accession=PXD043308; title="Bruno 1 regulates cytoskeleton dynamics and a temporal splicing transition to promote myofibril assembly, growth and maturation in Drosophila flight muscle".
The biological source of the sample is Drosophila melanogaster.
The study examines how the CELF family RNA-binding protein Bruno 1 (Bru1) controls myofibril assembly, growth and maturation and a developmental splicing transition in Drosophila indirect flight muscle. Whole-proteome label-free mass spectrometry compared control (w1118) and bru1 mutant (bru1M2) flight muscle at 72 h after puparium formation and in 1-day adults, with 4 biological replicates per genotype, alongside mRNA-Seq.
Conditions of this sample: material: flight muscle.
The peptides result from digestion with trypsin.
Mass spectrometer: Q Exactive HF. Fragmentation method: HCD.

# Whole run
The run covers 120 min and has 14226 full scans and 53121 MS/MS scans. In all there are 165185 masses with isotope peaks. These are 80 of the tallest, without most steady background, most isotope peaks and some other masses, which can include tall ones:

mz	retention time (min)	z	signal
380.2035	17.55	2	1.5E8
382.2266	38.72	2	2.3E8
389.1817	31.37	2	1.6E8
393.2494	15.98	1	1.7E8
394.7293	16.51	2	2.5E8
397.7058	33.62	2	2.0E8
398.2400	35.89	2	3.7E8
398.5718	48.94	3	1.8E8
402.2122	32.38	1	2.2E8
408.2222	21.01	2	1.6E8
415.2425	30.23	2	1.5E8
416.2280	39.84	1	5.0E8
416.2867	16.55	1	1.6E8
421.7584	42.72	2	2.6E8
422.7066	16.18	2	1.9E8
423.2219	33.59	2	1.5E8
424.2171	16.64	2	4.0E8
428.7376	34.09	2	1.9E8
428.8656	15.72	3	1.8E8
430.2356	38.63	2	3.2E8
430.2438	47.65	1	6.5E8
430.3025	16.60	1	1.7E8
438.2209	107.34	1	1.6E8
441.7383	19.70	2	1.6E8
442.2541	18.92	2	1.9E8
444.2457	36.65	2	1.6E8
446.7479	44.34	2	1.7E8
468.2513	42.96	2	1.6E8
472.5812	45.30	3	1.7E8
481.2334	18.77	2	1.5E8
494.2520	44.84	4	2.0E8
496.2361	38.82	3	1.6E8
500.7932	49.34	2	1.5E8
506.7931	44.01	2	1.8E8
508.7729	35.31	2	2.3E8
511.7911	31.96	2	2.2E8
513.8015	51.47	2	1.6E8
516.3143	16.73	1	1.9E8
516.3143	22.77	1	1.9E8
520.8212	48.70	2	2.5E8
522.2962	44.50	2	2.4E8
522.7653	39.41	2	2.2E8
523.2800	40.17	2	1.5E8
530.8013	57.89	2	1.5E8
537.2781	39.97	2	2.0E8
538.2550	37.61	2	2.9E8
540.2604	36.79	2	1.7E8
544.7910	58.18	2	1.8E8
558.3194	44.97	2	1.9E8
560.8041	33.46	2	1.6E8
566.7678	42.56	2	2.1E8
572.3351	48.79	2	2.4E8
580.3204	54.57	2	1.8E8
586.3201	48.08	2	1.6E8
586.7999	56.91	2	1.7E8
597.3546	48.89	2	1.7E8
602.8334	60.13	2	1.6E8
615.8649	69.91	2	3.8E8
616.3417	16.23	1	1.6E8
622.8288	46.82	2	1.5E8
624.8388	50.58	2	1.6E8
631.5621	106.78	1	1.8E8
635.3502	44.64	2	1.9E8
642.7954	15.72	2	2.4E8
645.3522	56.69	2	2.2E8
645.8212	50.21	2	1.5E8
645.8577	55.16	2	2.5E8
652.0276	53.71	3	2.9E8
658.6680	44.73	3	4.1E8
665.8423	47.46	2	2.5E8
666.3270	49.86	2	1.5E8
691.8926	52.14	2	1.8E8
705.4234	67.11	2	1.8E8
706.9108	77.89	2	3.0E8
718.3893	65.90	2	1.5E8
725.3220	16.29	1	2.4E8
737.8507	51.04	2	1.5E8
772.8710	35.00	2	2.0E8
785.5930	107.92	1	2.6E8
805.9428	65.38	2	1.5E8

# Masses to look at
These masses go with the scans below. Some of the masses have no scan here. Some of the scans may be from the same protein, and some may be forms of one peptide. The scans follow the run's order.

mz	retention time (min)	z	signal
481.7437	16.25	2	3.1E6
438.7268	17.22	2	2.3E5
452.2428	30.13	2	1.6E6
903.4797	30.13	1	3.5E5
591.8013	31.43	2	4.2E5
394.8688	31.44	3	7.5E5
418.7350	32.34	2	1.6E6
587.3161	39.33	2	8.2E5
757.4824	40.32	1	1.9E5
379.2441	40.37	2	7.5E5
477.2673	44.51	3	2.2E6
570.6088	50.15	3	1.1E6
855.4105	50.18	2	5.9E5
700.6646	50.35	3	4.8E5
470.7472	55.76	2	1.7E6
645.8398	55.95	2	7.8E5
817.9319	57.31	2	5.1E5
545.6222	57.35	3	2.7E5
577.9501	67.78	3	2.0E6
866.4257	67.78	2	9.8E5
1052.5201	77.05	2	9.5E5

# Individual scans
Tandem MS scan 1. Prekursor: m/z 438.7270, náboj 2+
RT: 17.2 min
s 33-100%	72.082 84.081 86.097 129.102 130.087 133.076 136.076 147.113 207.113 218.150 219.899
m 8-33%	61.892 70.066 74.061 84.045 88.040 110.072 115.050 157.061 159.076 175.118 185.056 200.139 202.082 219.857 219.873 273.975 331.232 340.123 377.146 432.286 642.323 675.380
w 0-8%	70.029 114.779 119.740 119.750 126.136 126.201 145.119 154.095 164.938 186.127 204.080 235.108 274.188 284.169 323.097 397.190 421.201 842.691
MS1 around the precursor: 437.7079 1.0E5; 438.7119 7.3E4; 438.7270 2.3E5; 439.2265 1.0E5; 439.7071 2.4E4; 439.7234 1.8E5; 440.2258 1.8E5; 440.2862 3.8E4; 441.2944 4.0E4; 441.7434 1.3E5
What each peak is: 147.113 is y1 +K, 218.150 is y2 +A, 331.232 is y3 +L, 432.286 is y4 +T, 675.380 is y6 +DQ, 202.082 is b2 +SN, 129.102 is y1-H2O, 130.087 is y1-NH3, 200.139 is y2-H2O, 185.056 is b2-NH3, 74.061 is imm T, 84.045 is imm Q-NH3, 84.081 is imm K-NH3, 86.097 is imm L/I, 88.040 is imm D
Likeliest peptide: SNDQTLAK
ID confidence: 95%
Protein: Homer, isoform E (homer, Q0E8S7)

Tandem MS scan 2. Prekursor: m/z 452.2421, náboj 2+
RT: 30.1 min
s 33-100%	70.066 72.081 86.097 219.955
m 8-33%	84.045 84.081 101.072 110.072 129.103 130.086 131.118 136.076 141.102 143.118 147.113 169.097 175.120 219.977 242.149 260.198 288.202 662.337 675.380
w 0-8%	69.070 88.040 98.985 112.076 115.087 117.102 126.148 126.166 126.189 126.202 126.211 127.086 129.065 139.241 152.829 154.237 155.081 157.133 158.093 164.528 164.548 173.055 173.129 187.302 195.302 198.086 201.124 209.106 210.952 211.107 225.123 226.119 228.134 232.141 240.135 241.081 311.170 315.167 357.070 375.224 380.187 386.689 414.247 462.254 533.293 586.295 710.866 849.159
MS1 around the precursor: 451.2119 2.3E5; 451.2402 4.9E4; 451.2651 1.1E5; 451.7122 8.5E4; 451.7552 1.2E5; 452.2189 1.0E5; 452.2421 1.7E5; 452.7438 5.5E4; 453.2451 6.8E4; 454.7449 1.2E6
What each peak is: 147.113 is y1 +K, 260.198 is y2 +L, 375.224 is y3 +D, 462.254 is y4 +S, 533.293 is y5 +A, 662.337 is y6 +E, 242.149 is b2 +IQ, 129.103 is y1-H2O, 130.086 is y1-NH3, 225.123 is b2-NH3, 84.045 is imm E-H2O, 84.081 is imm K-NH3, 86.097 is imm L/I, 88.040 is imm D, 101.072 is imm Q
Likeliest peptide: IQEASDLK
ID confidence: 99%
Protein: Eukaryotic translation initiation factor 3 subunit J (eIF3j, Q7K550)

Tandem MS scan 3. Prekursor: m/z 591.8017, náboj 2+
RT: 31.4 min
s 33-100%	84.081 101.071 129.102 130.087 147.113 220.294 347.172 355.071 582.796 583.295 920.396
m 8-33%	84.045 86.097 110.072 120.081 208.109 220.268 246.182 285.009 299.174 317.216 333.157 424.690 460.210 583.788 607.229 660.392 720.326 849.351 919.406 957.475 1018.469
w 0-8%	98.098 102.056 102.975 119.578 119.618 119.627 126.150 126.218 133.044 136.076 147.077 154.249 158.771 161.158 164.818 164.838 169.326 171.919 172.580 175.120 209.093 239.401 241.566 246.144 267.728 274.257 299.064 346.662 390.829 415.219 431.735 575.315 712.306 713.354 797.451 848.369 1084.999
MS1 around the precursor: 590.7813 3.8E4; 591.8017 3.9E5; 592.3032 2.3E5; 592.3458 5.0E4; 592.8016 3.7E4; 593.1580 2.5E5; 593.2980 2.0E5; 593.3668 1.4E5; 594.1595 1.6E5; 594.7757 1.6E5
What each peak is: 147.113 is y1 +K, 246.182 is y2 +V, 317.216 is y3 +A, 660.392 is y6 +TLE, 797.451 is y7 +H, 957.475 is y8 +C[+57.0215], 129.102 is y1-H2O, 130.087 is y1-NH3, 208.109 is b2-H2O, 209.093 is b2-NH3, 607.229 is b5-NH3, 720.326 is b6-NH3, 848.369 is b7-H2O, 849.351 is b7-NH3, 424.690 is b7-H2O 2+, 919.406 is b8-H2O, 920.396 is b8-NH3, 460.210 is b8-H2O 2+, 1018.469 is b9-H2O, 101.071 is a1, 582.796 is p-H2O 2+, 583.295 is p-NH3 2+, 415.219 is internal TLEA, 84.045 is imm E-H2O, 84.081 is imm K-NH3, 86.097 is imm L/I, 102.056 is imm E, 110.072 is imm H, 133.044 is imm C(cam)
Likeliest peptide: QPC[+57.0215]HTLEAVK
ID confidence: 99%
Protein: Probable phenylalanine--tRNA ligase, mitochondrial (PheRS-m, O16129)

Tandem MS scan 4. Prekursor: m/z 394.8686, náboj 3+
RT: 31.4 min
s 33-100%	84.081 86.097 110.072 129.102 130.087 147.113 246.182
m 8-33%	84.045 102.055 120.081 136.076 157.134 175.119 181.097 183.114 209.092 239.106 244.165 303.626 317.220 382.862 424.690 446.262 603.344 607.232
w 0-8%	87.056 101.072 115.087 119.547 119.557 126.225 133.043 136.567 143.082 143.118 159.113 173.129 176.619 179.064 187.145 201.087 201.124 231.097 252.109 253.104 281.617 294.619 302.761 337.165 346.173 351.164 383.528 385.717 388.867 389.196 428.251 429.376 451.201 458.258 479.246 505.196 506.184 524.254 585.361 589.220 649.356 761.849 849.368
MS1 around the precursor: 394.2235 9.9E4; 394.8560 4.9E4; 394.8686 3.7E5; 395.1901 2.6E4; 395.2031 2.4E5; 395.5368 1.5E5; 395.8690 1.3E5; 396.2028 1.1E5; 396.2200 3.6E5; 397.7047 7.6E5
Same neutral mass as scan 3, at another charge and at about the same time. Shared peaks include scan 3's y1, y2 and y3.
What each peak is: 147.113 is y1 +K, 246.182 is y2 +V, 317.220 is y3 +A, 159.113 is y3 2+, 446.262 is y4 +E, 479.246 is y8 2+, 129.102 is y1-H2O, 130.087 is y1-NH3, 428.251 is y4-H2O, 209.092 is b2-NH3, 505.196 is b4-H2O, 506.184 is b4-NH3, 253.104 is b4-H2O 2+, 607.232 is b5-NH3, 303.626 is b5-H2O 2+, 424.690 is b7-H2O 2+, 101.072 is a1, 388.867 is p-H2O 3+, 389.196 is p-NH3 3+, 201.087 is internal EA, 84.045 is imm E-H2O, 84.081 is imm K-NH3, 86.097 is imm L/I, 102.055 is imm E, 110.072 is imm H, 133.043 is imm C(cam)
Likeliest peptide: QPC[+57.0215]HTLEAVK
ID confidence: 98%
Protein: Probable phenylalanine--tRNA ligase, mitochondrial (PheRS-m, O16129)

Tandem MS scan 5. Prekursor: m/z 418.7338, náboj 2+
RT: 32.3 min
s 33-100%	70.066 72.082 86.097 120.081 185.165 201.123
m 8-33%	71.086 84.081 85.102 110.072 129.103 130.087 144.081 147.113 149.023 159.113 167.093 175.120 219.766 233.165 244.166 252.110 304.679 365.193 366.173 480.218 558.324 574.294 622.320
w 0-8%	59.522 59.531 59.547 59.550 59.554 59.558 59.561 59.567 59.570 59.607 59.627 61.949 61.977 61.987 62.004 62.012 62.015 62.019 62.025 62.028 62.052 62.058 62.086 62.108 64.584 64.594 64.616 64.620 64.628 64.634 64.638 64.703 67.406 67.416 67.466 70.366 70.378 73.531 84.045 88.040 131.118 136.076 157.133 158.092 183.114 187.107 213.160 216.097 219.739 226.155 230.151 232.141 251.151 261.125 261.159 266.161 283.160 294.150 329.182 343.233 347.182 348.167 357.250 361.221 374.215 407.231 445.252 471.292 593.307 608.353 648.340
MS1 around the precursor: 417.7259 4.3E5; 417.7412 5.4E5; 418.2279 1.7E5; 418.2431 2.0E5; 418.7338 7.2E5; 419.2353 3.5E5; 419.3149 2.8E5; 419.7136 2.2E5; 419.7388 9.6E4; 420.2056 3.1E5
What each peak is: 147.113 is y1 +K, 244.166 is y2 +P, 357.250 is y3 +L, 471.292 is y4 +N, 608.353 is y5 +H, 304.679 is y5 2+, 361.221 is y6 2+ +L, 366.173 is b3 +DLH, 480.218 is b4 +N, 593.307 is b5 +L, 129.103 is y1-H2O, 130.087 is y1-NH3, 226.155 is y2-H2O, 348.167 is b3-H2O, 88.040 is a1, 201.123 is a2, 365.193 is internal LHN, 70.066 is imm P, 84.081 is imm K-NH3, 86.097 is imm L/I, 110.072 is imm H
Likeliest peptide: DLHNLPK
ID confidence: 99%
Protein: Probable phenylalanine--tRNA ligase, mitochondrial (PheRS-m, O16129)

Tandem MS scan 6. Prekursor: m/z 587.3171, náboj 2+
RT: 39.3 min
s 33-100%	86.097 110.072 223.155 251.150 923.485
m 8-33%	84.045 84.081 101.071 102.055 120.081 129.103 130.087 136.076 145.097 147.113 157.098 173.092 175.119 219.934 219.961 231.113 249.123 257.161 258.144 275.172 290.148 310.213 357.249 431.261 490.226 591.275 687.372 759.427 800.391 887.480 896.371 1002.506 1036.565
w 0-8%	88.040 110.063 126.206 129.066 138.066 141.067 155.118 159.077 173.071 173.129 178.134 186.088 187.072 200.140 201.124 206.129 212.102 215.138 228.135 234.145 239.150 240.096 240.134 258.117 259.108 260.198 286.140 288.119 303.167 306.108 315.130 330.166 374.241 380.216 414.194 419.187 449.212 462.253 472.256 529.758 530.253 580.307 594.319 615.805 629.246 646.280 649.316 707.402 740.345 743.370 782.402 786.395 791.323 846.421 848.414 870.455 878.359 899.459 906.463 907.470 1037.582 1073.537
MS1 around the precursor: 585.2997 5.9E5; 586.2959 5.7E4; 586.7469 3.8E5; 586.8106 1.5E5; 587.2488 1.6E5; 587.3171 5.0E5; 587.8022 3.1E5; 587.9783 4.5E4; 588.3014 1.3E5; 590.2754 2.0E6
What each peak is: 147.113 is y1 +K, 275.172 is y2 +Q, 374.241 is y3 +V, 431.261 is y4 +G, 594.319 is y5 +Y, 707.402 is y6 +L, 923.485 is y8 +SE, 1036.565 is y9 +L, 251.150 is b2 +HL, 580.307 is b5 +SEL, 743.370 is b6 +Y, 800.391 is b7 +G, 899.459 is b8 +V, 129.103 is y1-H2O, 130.087 is y1-NH3, 257.161 is y2-H2O, 258.144 is y2-NH3, 906.463 is y8-NH3, 449.212 is b4-H2O, 223.155 is a2, 157.098 is internal GV, 173.129 is internal LS-CO, 200.140 is internal VQ-CO, 201.124 is internal LS, 228.135 is internal VQ, 330.166 is internal LSE, 84.045 is imm E-H2O, 84.081 is imm K-NH3, 86.097 is imm L/I, 101.071 is imm Q, 102.055 is imm E, 110.072 is imm H, 136.076 is imm Y
Likeliest peptide: HLSELYGVQK
ID confidence: 99%
Protein: Homer, isoform E (homer, Q0E8S7)
Further peaks fit a co-eluting peptide: TADSLNSEPLK, charge 2, m/z 587.80; its peaks: 173.092 is b2, 260.198 is y2, 288.119 is b3, 357.249 is y3, 887.480 is y8, 1002.506 is y9

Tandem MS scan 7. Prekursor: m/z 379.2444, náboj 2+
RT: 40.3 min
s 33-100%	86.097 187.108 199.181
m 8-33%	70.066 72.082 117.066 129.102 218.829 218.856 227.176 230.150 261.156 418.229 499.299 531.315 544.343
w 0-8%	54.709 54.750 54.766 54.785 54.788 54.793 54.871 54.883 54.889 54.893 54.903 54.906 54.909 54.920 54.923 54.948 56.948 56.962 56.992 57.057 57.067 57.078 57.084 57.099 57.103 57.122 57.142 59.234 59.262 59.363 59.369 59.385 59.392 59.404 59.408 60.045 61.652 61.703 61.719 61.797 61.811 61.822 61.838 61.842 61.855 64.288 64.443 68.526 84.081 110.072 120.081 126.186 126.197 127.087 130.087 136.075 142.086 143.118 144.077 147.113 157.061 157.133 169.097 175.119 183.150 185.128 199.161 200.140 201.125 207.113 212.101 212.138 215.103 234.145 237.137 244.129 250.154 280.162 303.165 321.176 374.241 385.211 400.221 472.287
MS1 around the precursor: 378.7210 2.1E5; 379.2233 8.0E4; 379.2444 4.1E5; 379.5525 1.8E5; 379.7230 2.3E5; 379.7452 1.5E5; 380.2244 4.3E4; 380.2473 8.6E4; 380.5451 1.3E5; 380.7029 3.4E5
What each peak is: 147.113 is y1 +K, 234.145 is y2 +S, 321.176 is y3 +S, 418.229 is y4 +P, 531.315 is y5 +L, 227.176 is b2 +LI, 129.102 is y1-H2O, 130.087 is y1-NH3, 303.165 is y3-H2O, 400.221 is y4-H2O, 199.181 is a2, 385.211 is internal LPSS, 60.045 is imm S, 70.066 is imm P, 84.081 is imm K-NH3, 86.097 is imm L/I
Likeliest peptide: LILPSSK
ID confidence: 98%
Protein: Probable phenylalanine--tRNA ligase, mitochondrial (PheRS-m, O16129)

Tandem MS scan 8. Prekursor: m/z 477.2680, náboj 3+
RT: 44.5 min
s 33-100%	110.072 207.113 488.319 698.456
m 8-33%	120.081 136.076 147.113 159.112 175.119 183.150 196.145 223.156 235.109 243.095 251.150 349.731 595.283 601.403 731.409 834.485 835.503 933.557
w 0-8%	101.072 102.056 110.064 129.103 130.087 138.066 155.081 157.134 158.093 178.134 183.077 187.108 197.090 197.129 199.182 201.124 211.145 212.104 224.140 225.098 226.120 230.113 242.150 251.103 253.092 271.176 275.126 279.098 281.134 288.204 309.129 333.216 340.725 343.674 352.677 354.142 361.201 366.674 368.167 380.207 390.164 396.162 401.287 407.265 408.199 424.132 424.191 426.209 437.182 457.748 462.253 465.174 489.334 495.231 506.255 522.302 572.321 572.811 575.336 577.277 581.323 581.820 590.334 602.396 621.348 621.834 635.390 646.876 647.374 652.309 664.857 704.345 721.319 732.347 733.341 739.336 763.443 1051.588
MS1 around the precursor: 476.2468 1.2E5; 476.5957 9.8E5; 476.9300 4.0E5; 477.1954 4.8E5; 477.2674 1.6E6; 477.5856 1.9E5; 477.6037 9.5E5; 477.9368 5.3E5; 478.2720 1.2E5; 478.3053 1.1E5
What each peak is: 175.119 is y1 +R, 288.204 is y2 +I, 401.287 is y3 +I, 488.319 is y4 +S, 601.403 is y5 +L, 698.456 is y6 +P, 349.731 is y6 2+, 1051.588 is y9 +TDH, 590.334 is y10 2+ +Q, 646.876 is y11 2+ +L, 251.150 is b2 +HL, 595.283 is b5 +QTD, 732.347 is b6 +H, 366.674 is b6 2+, 158.093 is y1-NH3, 271.176 is y2-NH3, 340.725 is y6-H2O 2+, 581.323 is y10-H2O 2+, 581.820 is y10-NH3 2+, 361.201 is b3-H2O, 577.277 is b5-H2O, 506.255 is b9-H2O 2+, 223.156 is a2, 704.345 is a6, 183.150 is internal PL-CO, 201.124 is internal LS, 211.145 is internal PL, 212.104 is internal QT-H2O, 225.098 is internal DH-CO, 230.113 is internal QT, 242.150 is internal LQ, 253.092 is internal DH, 354.142 is internal TDH, 101.072 is imm Q, 110.072 is imm H
Likeliest peptide: HLQTDHPLSIIR
ID confidence: 99%
Protein: Probable phenylalanine--tRNA ligase, mitochondrial (PheRS-m, O16129)

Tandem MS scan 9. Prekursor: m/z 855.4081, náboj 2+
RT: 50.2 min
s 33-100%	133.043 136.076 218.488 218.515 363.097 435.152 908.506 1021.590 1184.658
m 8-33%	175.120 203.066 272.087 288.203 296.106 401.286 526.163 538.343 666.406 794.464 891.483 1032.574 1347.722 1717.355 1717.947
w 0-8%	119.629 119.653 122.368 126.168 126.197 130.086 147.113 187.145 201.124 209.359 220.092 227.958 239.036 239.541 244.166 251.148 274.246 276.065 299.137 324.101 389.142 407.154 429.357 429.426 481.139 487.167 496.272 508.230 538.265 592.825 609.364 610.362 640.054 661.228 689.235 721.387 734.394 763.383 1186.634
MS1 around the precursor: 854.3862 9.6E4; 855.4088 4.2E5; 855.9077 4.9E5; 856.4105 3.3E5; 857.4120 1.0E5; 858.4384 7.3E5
What each peak is: 175.120 is y1 +R, 288.203 is y2 +L, 401.286 is y3 +L, 538.343 is y4 +H, 666.406 is y5 +Q, 794.464 is y6 +Q, 908.506 is y7 +N, 1021.590 is y8 +I, 1184.658 is y9 +Y, 592.825 is y9 2+, 1347.722 is y10 +Y, 203.066 is b2 +SD, 363.097 is b3 +C[+57.0215], 526.163 is b4 +Y, 689.235 is b5 +Y, 891.483 is y7-NH3, 661.228 is a5, 276.065 is internal DC[+57.0215], 296.106 is internal C[+57.0215]Y-CO, 324.101 is internal C[+57.0215]Y, 487.167 is internal C[+57.0215]YY, 508.230 is internal NQQH, 133.043 is imm C(cam), 136.076 is imm Y
Likeliest peptide: SDC[+57.0215]YYINQQHLLR
ID confidence: 99%
Protein: Probable phenylalanine--tRNA ligase, mitochondrial (PheRS-m, O16129)

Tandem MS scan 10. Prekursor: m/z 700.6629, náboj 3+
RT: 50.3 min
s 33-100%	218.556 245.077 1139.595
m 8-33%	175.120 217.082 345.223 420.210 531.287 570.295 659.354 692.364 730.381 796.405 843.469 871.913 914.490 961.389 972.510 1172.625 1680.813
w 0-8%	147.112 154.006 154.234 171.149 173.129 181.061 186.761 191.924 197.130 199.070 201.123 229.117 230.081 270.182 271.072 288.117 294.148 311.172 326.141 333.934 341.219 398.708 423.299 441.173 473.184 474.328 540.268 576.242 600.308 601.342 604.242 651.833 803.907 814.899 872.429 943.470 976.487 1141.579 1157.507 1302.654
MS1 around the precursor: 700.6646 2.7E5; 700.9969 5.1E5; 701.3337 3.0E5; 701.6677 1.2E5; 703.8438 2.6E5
What each peak is: 175.120 is y1 +R, 345.223 is y3 +AV, 531.287 is y5 +AD, 659.354 is y6 +Q, 796.405 is y7 +H, 398.708 is y7 2+, 943.470 is y8 +F, 1139.595 is y10 +PV, 570.295 is y10 2+, 1302.654 is y11 +Y, 651.833 is y11 2+, 871.913 is y15 2+, 245.077 is b2 +DE, 473.184 is b4 +ID, 961.389 is b8, 1157.507 is b10 +PV, 217.082 is a2, 197.130 is internal PV, 201.123 is internal ID-CO, 229.117 is internal ID, 441.173 is internal DSTH
Likeliest peptide: DEIDSTHYPVFHQADAVR
ID confidence: 99%
Protein: Probable phenylalanine--tRNA ligase, mitochondrial (PheRS-m, O16129)
Further peaks fit a co-eluting peptide: QTSIEIEQLNAR, charge 2, m/z 701.37; its peaks: 601.342 is y5, 730.381 is y6, 843.469 is y7, 972.510 is y8, 1172.625 is y10

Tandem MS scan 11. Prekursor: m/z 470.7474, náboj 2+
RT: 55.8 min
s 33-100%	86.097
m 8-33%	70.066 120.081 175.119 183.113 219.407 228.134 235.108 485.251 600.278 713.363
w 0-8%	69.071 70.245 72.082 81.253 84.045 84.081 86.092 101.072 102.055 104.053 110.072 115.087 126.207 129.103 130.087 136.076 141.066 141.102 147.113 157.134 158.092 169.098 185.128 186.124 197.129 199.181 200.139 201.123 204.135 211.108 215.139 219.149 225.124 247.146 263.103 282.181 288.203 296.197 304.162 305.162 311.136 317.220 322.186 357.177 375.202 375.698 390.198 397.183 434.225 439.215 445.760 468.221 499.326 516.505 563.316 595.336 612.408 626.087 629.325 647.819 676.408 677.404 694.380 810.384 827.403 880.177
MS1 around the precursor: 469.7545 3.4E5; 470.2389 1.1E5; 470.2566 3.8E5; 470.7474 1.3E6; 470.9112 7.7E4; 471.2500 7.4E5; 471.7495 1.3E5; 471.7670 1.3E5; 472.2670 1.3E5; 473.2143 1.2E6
What each peak is: 175.119 is y1 +R, 322.186 is y2 +F, 485.251 is y3 +Y, 600.278 is y4 +D, 713.363 is y5 +I, 827.403 is y6 +N, 228.134 is b2 +LN, 158.092 is y1-NH3, 305.162 is y2-NH3, 468.221 is y3-NH3, 810.384 is y6-NH3, 211.108 is b2-NH3, 439.215 is b4-NH3, 200.139 is a2, 86.097 is imm L/I, 120.081 is imm F, 136.076 is imm Y
Likeliest peptide: LNIDYFR
ID confidence: 99%
Protein: RE01453p (Dmel\CG15211, Q9VZ71)

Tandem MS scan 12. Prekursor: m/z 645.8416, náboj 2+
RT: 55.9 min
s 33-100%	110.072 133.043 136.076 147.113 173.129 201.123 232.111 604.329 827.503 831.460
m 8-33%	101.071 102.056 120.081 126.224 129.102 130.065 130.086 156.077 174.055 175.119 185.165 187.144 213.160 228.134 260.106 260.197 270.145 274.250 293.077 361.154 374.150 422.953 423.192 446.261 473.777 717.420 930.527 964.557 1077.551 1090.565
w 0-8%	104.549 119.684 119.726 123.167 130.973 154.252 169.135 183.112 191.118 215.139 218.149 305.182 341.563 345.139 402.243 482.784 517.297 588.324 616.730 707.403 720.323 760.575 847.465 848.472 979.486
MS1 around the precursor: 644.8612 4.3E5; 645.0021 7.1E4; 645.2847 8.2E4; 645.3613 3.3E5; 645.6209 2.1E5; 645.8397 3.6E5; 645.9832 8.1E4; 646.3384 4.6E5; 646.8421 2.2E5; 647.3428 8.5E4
What each peak is: 147.113 is y1 +K, 260.197 is y2 +I, 446.261 is y4 +AD, 517.297 is y5 +A, 604.329 is y6 +S, 717.420 is y7 +L, 831.460 is y8 +N, 930.527 is y9 +V, 1090.565 is y10 +C[+57.0215], 201.123 is b2 +SL, 361.154 is b3 +C[+57.0215], 129.102 is y1-H2O, 130.086 is y1-NH3, 183.112 is b2-H2O, 173.129 is a2, 345.139 is internal SAAD, 374.150 is internal C[+57.0215]VN, 133.043 is imm C(cam)
Likeliest peptide: SLC[+57.0215]VNLSAADIK
ID confidence: 99%
Protein: Eukaryotic translation initiation factor 3 subunit J (eIF3j, Q7K550)

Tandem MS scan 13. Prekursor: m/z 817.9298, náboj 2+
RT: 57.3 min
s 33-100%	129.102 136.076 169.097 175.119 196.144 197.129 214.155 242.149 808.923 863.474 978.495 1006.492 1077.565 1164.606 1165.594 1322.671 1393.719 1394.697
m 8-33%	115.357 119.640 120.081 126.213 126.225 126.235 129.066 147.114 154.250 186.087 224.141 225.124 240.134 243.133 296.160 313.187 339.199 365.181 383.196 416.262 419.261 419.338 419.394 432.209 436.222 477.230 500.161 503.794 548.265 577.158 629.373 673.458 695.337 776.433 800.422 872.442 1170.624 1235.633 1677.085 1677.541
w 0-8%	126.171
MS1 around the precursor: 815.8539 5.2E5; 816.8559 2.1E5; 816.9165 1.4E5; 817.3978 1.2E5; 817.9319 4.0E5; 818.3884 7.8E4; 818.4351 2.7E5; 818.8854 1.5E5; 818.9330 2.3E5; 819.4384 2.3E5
What each peak is: 175.119 is y1 +R, 416.262 is y3 +QI, 629.373 is y5 +NV, 776.433 is y6 +F, 863.474 is y7 +S, 978.495 is y8 +D, 1077.565 is y9 +V, 1164.606 is y10 +S, 1235.633 is y11 +A, 1322.671 is y12 +S, 1393.719 is y13 +A, 242.149 is b2 +QI, 313.187 is b3 +A, 1006.492 is b10, 224.141 is b2-H2O, 225.124 is b2-NH3, 296.160 is b3-NH3, 383.196 is b4-NH3, 214.155 is a2, 808.923 is p-H2O 2+, 120.081 is imm F
Likeliest peptide: QIASASVDSFNVQIR
ID confidence: 99%
Protein: Probable phenylalanine--tRNA ligase, mitochondrial (PheRS-m, O16129)

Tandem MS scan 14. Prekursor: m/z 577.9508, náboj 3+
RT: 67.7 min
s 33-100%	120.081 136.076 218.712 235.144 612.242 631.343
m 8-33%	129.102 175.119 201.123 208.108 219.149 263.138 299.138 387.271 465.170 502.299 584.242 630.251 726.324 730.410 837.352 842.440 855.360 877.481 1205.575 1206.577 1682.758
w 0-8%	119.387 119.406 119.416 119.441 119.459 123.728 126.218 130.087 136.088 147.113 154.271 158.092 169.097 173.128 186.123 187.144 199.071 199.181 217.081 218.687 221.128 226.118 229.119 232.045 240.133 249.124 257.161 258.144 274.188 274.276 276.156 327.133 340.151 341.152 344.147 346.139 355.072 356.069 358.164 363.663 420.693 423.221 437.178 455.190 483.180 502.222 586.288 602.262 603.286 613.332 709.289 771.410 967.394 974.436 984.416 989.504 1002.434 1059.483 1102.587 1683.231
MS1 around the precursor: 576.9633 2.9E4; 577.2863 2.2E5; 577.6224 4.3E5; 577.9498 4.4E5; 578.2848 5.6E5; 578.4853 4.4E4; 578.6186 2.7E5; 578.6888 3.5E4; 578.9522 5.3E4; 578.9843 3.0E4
What each peak is: 175.119 is y1 +R, 274.188 is y2 +V, 387.271 is y3 +L, 502.299 is y4 +D, 631.343 is y5 +E, 730.410 is y6 +V, 877.481 is y7 +F, 1102.587 is y9 +PQ, 217.081 is b2 +ES, 483.180 is b4 +EH, 630.251 is b5 +F, 855.360 is b7 +PQ, 1002.434 is b8 +F, 158.092 is y1-NH3, 257.161 is y2-NH3, 613.332 is y5-H2O, 199.071 is b2-H2O, 465.170 is b4-H2O, 612.242 is b5-H2O, 709.289 is b6-H2O, 837.352 is b7-H2O, 984.416 is b8-H2O, 455.190 is a4, 974.436 is a8, 201.123 is internal VE-CO, 226.118 is internal PQ, 229.119 is internal VE, 340.151 is internal EDL-H2O, 344.147 is internal VED, 358.164 is internal EDL, 120.081 is imm F
Likeliest peptide: ESEHFPQFVEDLVR
ID confidence: 99%
Protein: Eukaryotic translation initiation factor 3 subunit J (eIF3j, Q7K550)

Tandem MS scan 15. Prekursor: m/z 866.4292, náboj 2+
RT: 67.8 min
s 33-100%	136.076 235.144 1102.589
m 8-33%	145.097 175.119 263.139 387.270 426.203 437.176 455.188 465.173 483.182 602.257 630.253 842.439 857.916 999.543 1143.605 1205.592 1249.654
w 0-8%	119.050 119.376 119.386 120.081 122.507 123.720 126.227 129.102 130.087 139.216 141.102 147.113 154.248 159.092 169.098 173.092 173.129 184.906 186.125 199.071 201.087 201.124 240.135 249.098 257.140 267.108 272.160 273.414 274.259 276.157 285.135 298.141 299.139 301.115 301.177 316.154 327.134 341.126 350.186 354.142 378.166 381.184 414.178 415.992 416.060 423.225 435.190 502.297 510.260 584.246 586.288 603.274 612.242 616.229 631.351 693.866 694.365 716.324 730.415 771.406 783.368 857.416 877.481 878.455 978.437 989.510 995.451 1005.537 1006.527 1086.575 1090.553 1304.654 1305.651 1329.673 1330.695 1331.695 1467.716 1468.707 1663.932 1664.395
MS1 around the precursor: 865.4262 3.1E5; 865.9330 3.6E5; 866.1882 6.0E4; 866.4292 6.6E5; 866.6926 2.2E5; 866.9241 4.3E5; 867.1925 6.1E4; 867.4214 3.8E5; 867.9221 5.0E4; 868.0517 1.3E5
Same neutral mass as scan 14, in a different charge state and at about the same time. Shared peaks include scan 14's b5, y1, y3, y4, y5, y6, y7 and y9.
What each peak is: 175.119 is y1 +R, 387.270 is y3 +LV, 502.297 is y4 +D, 631.351 is y5 +E, 730.415 is y6 +V, 877.481 is y7 +F, 1005.537 is y8 +Q, 1102.589 is y9 +P, 1249.654 is y10 +F, 693.866 is y11 2+ +H, 483.182 is b4, 630.253 is b5 +F, 199.071 is b2-H2O, 465.173 is b4-H2O, 612.242 is b5-H2O, 455.188 is a4, 602.257 is a5, 857.416 is p-H2O 2+, 857.916 is p-NH3 2+, 354.142 is internal SEH, 414.178 is internal EHF, 716.324 is internal PQFVED, 120.081 is imm F, 694.365 is y11 2+ iso1
Likeliest peptide: ESEHFPQFVEDLVR
ID confidence: 90%
Protein: Eukaryotic translation initiation factor 3 subunit J (eIF3j, Q7K550)

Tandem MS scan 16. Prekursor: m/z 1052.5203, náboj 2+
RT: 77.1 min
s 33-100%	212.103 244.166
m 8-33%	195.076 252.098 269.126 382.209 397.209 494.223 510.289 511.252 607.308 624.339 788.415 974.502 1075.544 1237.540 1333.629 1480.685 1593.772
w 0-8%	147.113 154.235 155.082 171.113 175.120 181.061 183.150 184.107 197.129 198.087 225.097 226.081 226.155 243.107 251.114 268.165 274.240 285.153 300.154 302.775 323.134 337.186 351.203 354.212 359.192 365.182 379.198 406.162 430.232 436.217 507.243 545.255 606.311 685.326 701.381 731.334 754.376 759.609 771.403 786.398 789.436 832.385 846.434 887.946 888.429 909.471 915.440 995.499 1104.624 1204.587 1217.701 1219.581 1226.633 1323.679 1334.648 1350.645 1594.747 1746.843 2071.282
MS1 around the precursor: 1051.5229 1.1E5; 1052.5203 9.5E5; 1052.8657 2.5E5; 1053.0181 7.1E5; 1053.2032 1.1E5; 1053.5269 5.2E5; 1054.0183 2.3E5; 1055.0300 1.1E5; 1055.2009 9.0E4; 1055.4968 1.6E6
What each peak is: 147.113 is y1 +K, 244.166 is y2 +P, 359.192 is y3 +D, 430.232 is y4 +A, 701.381 is y7 +GTL, 788.415 is y8 +S, 974.502 is y9 +W, 1075.544 is y10 +T, 1204.587 is y11 +E, 1333.629 is y12 +E, 1480.685 is y13 +F, 1593.772 is y14 +L, 995.499 is y18 2+, 212.103 is b2 +NP, 269.126 is b3 +G, 382.209 is b4 +L, 511.252 is b5 +E, 624.339 is b6 +L, 771.403 is b7 +F, 226.155 is y2-H2O, 195.076 is b2-NH3, 251.114 is b3-H2O, 252.098 is b3-NH3, 365.182 is b4-NH3, 494.223 is b5-NH3, 607.308 is b6-NH3, 754.376 is b7-NH3, 184.107 is a2, 354.212 is a4, 155.082 is internal PG, 171.113 is internal GL, 268.165 is internal PGL, 300.154 is internal GLE, 397.209 is internal PGLE, 406.162 is internal FEE, 510.289 is internal PGLEL
Likeliest peptide: NPGLELFEETWSGTLADPK
ID confidence: 99%
Protein: Probable phenylalanine--tRNA ligase, mitochondrial (PheRS-m, O16129)

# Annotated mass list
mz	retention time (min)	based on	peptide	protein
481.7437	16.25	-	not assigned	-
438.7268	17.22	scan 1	SNDQTLAK	homer
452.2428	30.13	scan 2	IQEASDLK	eIF3j
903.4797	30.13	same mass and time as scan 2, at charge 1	IQEASDLK	eIF3j
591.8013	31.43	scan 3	QPC[+57.0215]HTLEAVK	PheRS-m
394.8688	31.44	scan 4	QPC[+57.0215]HTLEAVK	PheRS-m
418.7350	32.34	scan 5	DLHNLPK	PheRS-m
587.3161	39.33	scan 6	HLSELYGVQK	homer
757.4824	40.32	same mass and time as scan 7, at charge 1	LILPSSK	PheRS-m
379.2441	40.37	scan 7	LILPSSK	PheRS-m
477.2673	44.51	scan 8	HLQTDHPLSIIR	PheRS-m
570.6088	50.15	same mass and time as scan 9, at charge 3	SDC[+57.0215]YYINQQHLLR	PheRS-m
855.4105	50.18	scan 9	SDC[+57.0215]YYINQQHLLR	PheRS-m
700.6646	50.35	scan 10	DEIDSTHYPVFHQADAVR	PheRS-m
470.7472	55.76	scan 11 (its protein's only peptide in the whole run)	LNIDYFR	RE01453p (Q9VZ71) (rests on one peptide)
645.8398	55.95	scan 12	SLC[+57.0215]VNLSAADIK	eIF3j
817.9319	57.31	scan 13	QIASASVDSFNVQIR	PheRS-m
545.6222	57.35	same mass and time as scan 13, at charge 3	QIASASVDSFNVQIR	PheRS-m
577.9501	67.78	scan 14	ESEHFPQFVEDLVR	eIF3j
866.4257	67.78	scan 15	ESEHFPQFVEDLVR	eIF3j
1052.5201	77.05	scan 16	NPGLELFEETWSGTLADPK	PheRS-m

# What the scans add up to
- Scans 1 and 6: 2 peptides of Homer, isoform E (homer, Q0E8S7). These scans cover residues 355-362 and 373-382 of its 531 residues.
- Scans 2, 12, 14 and 15: 3 peptides of Eukaryotic translation initiation factor 3 subunit J (eIF3j, Q7K550). These scans cover residues 103-110 and 152-177 of its 236 residues.
- Scans 3, 4, 5, 7, 8, 9, 10, 13 and 16: 8 peptides of Probable phenylalanine--tRNA ligase, mitochondrial (PheRS-m, O16129). These scans cover residues 64-75, 126-138, 166-183, 194-219, 226-235, 345-351 and 439-453 of its 453 residues.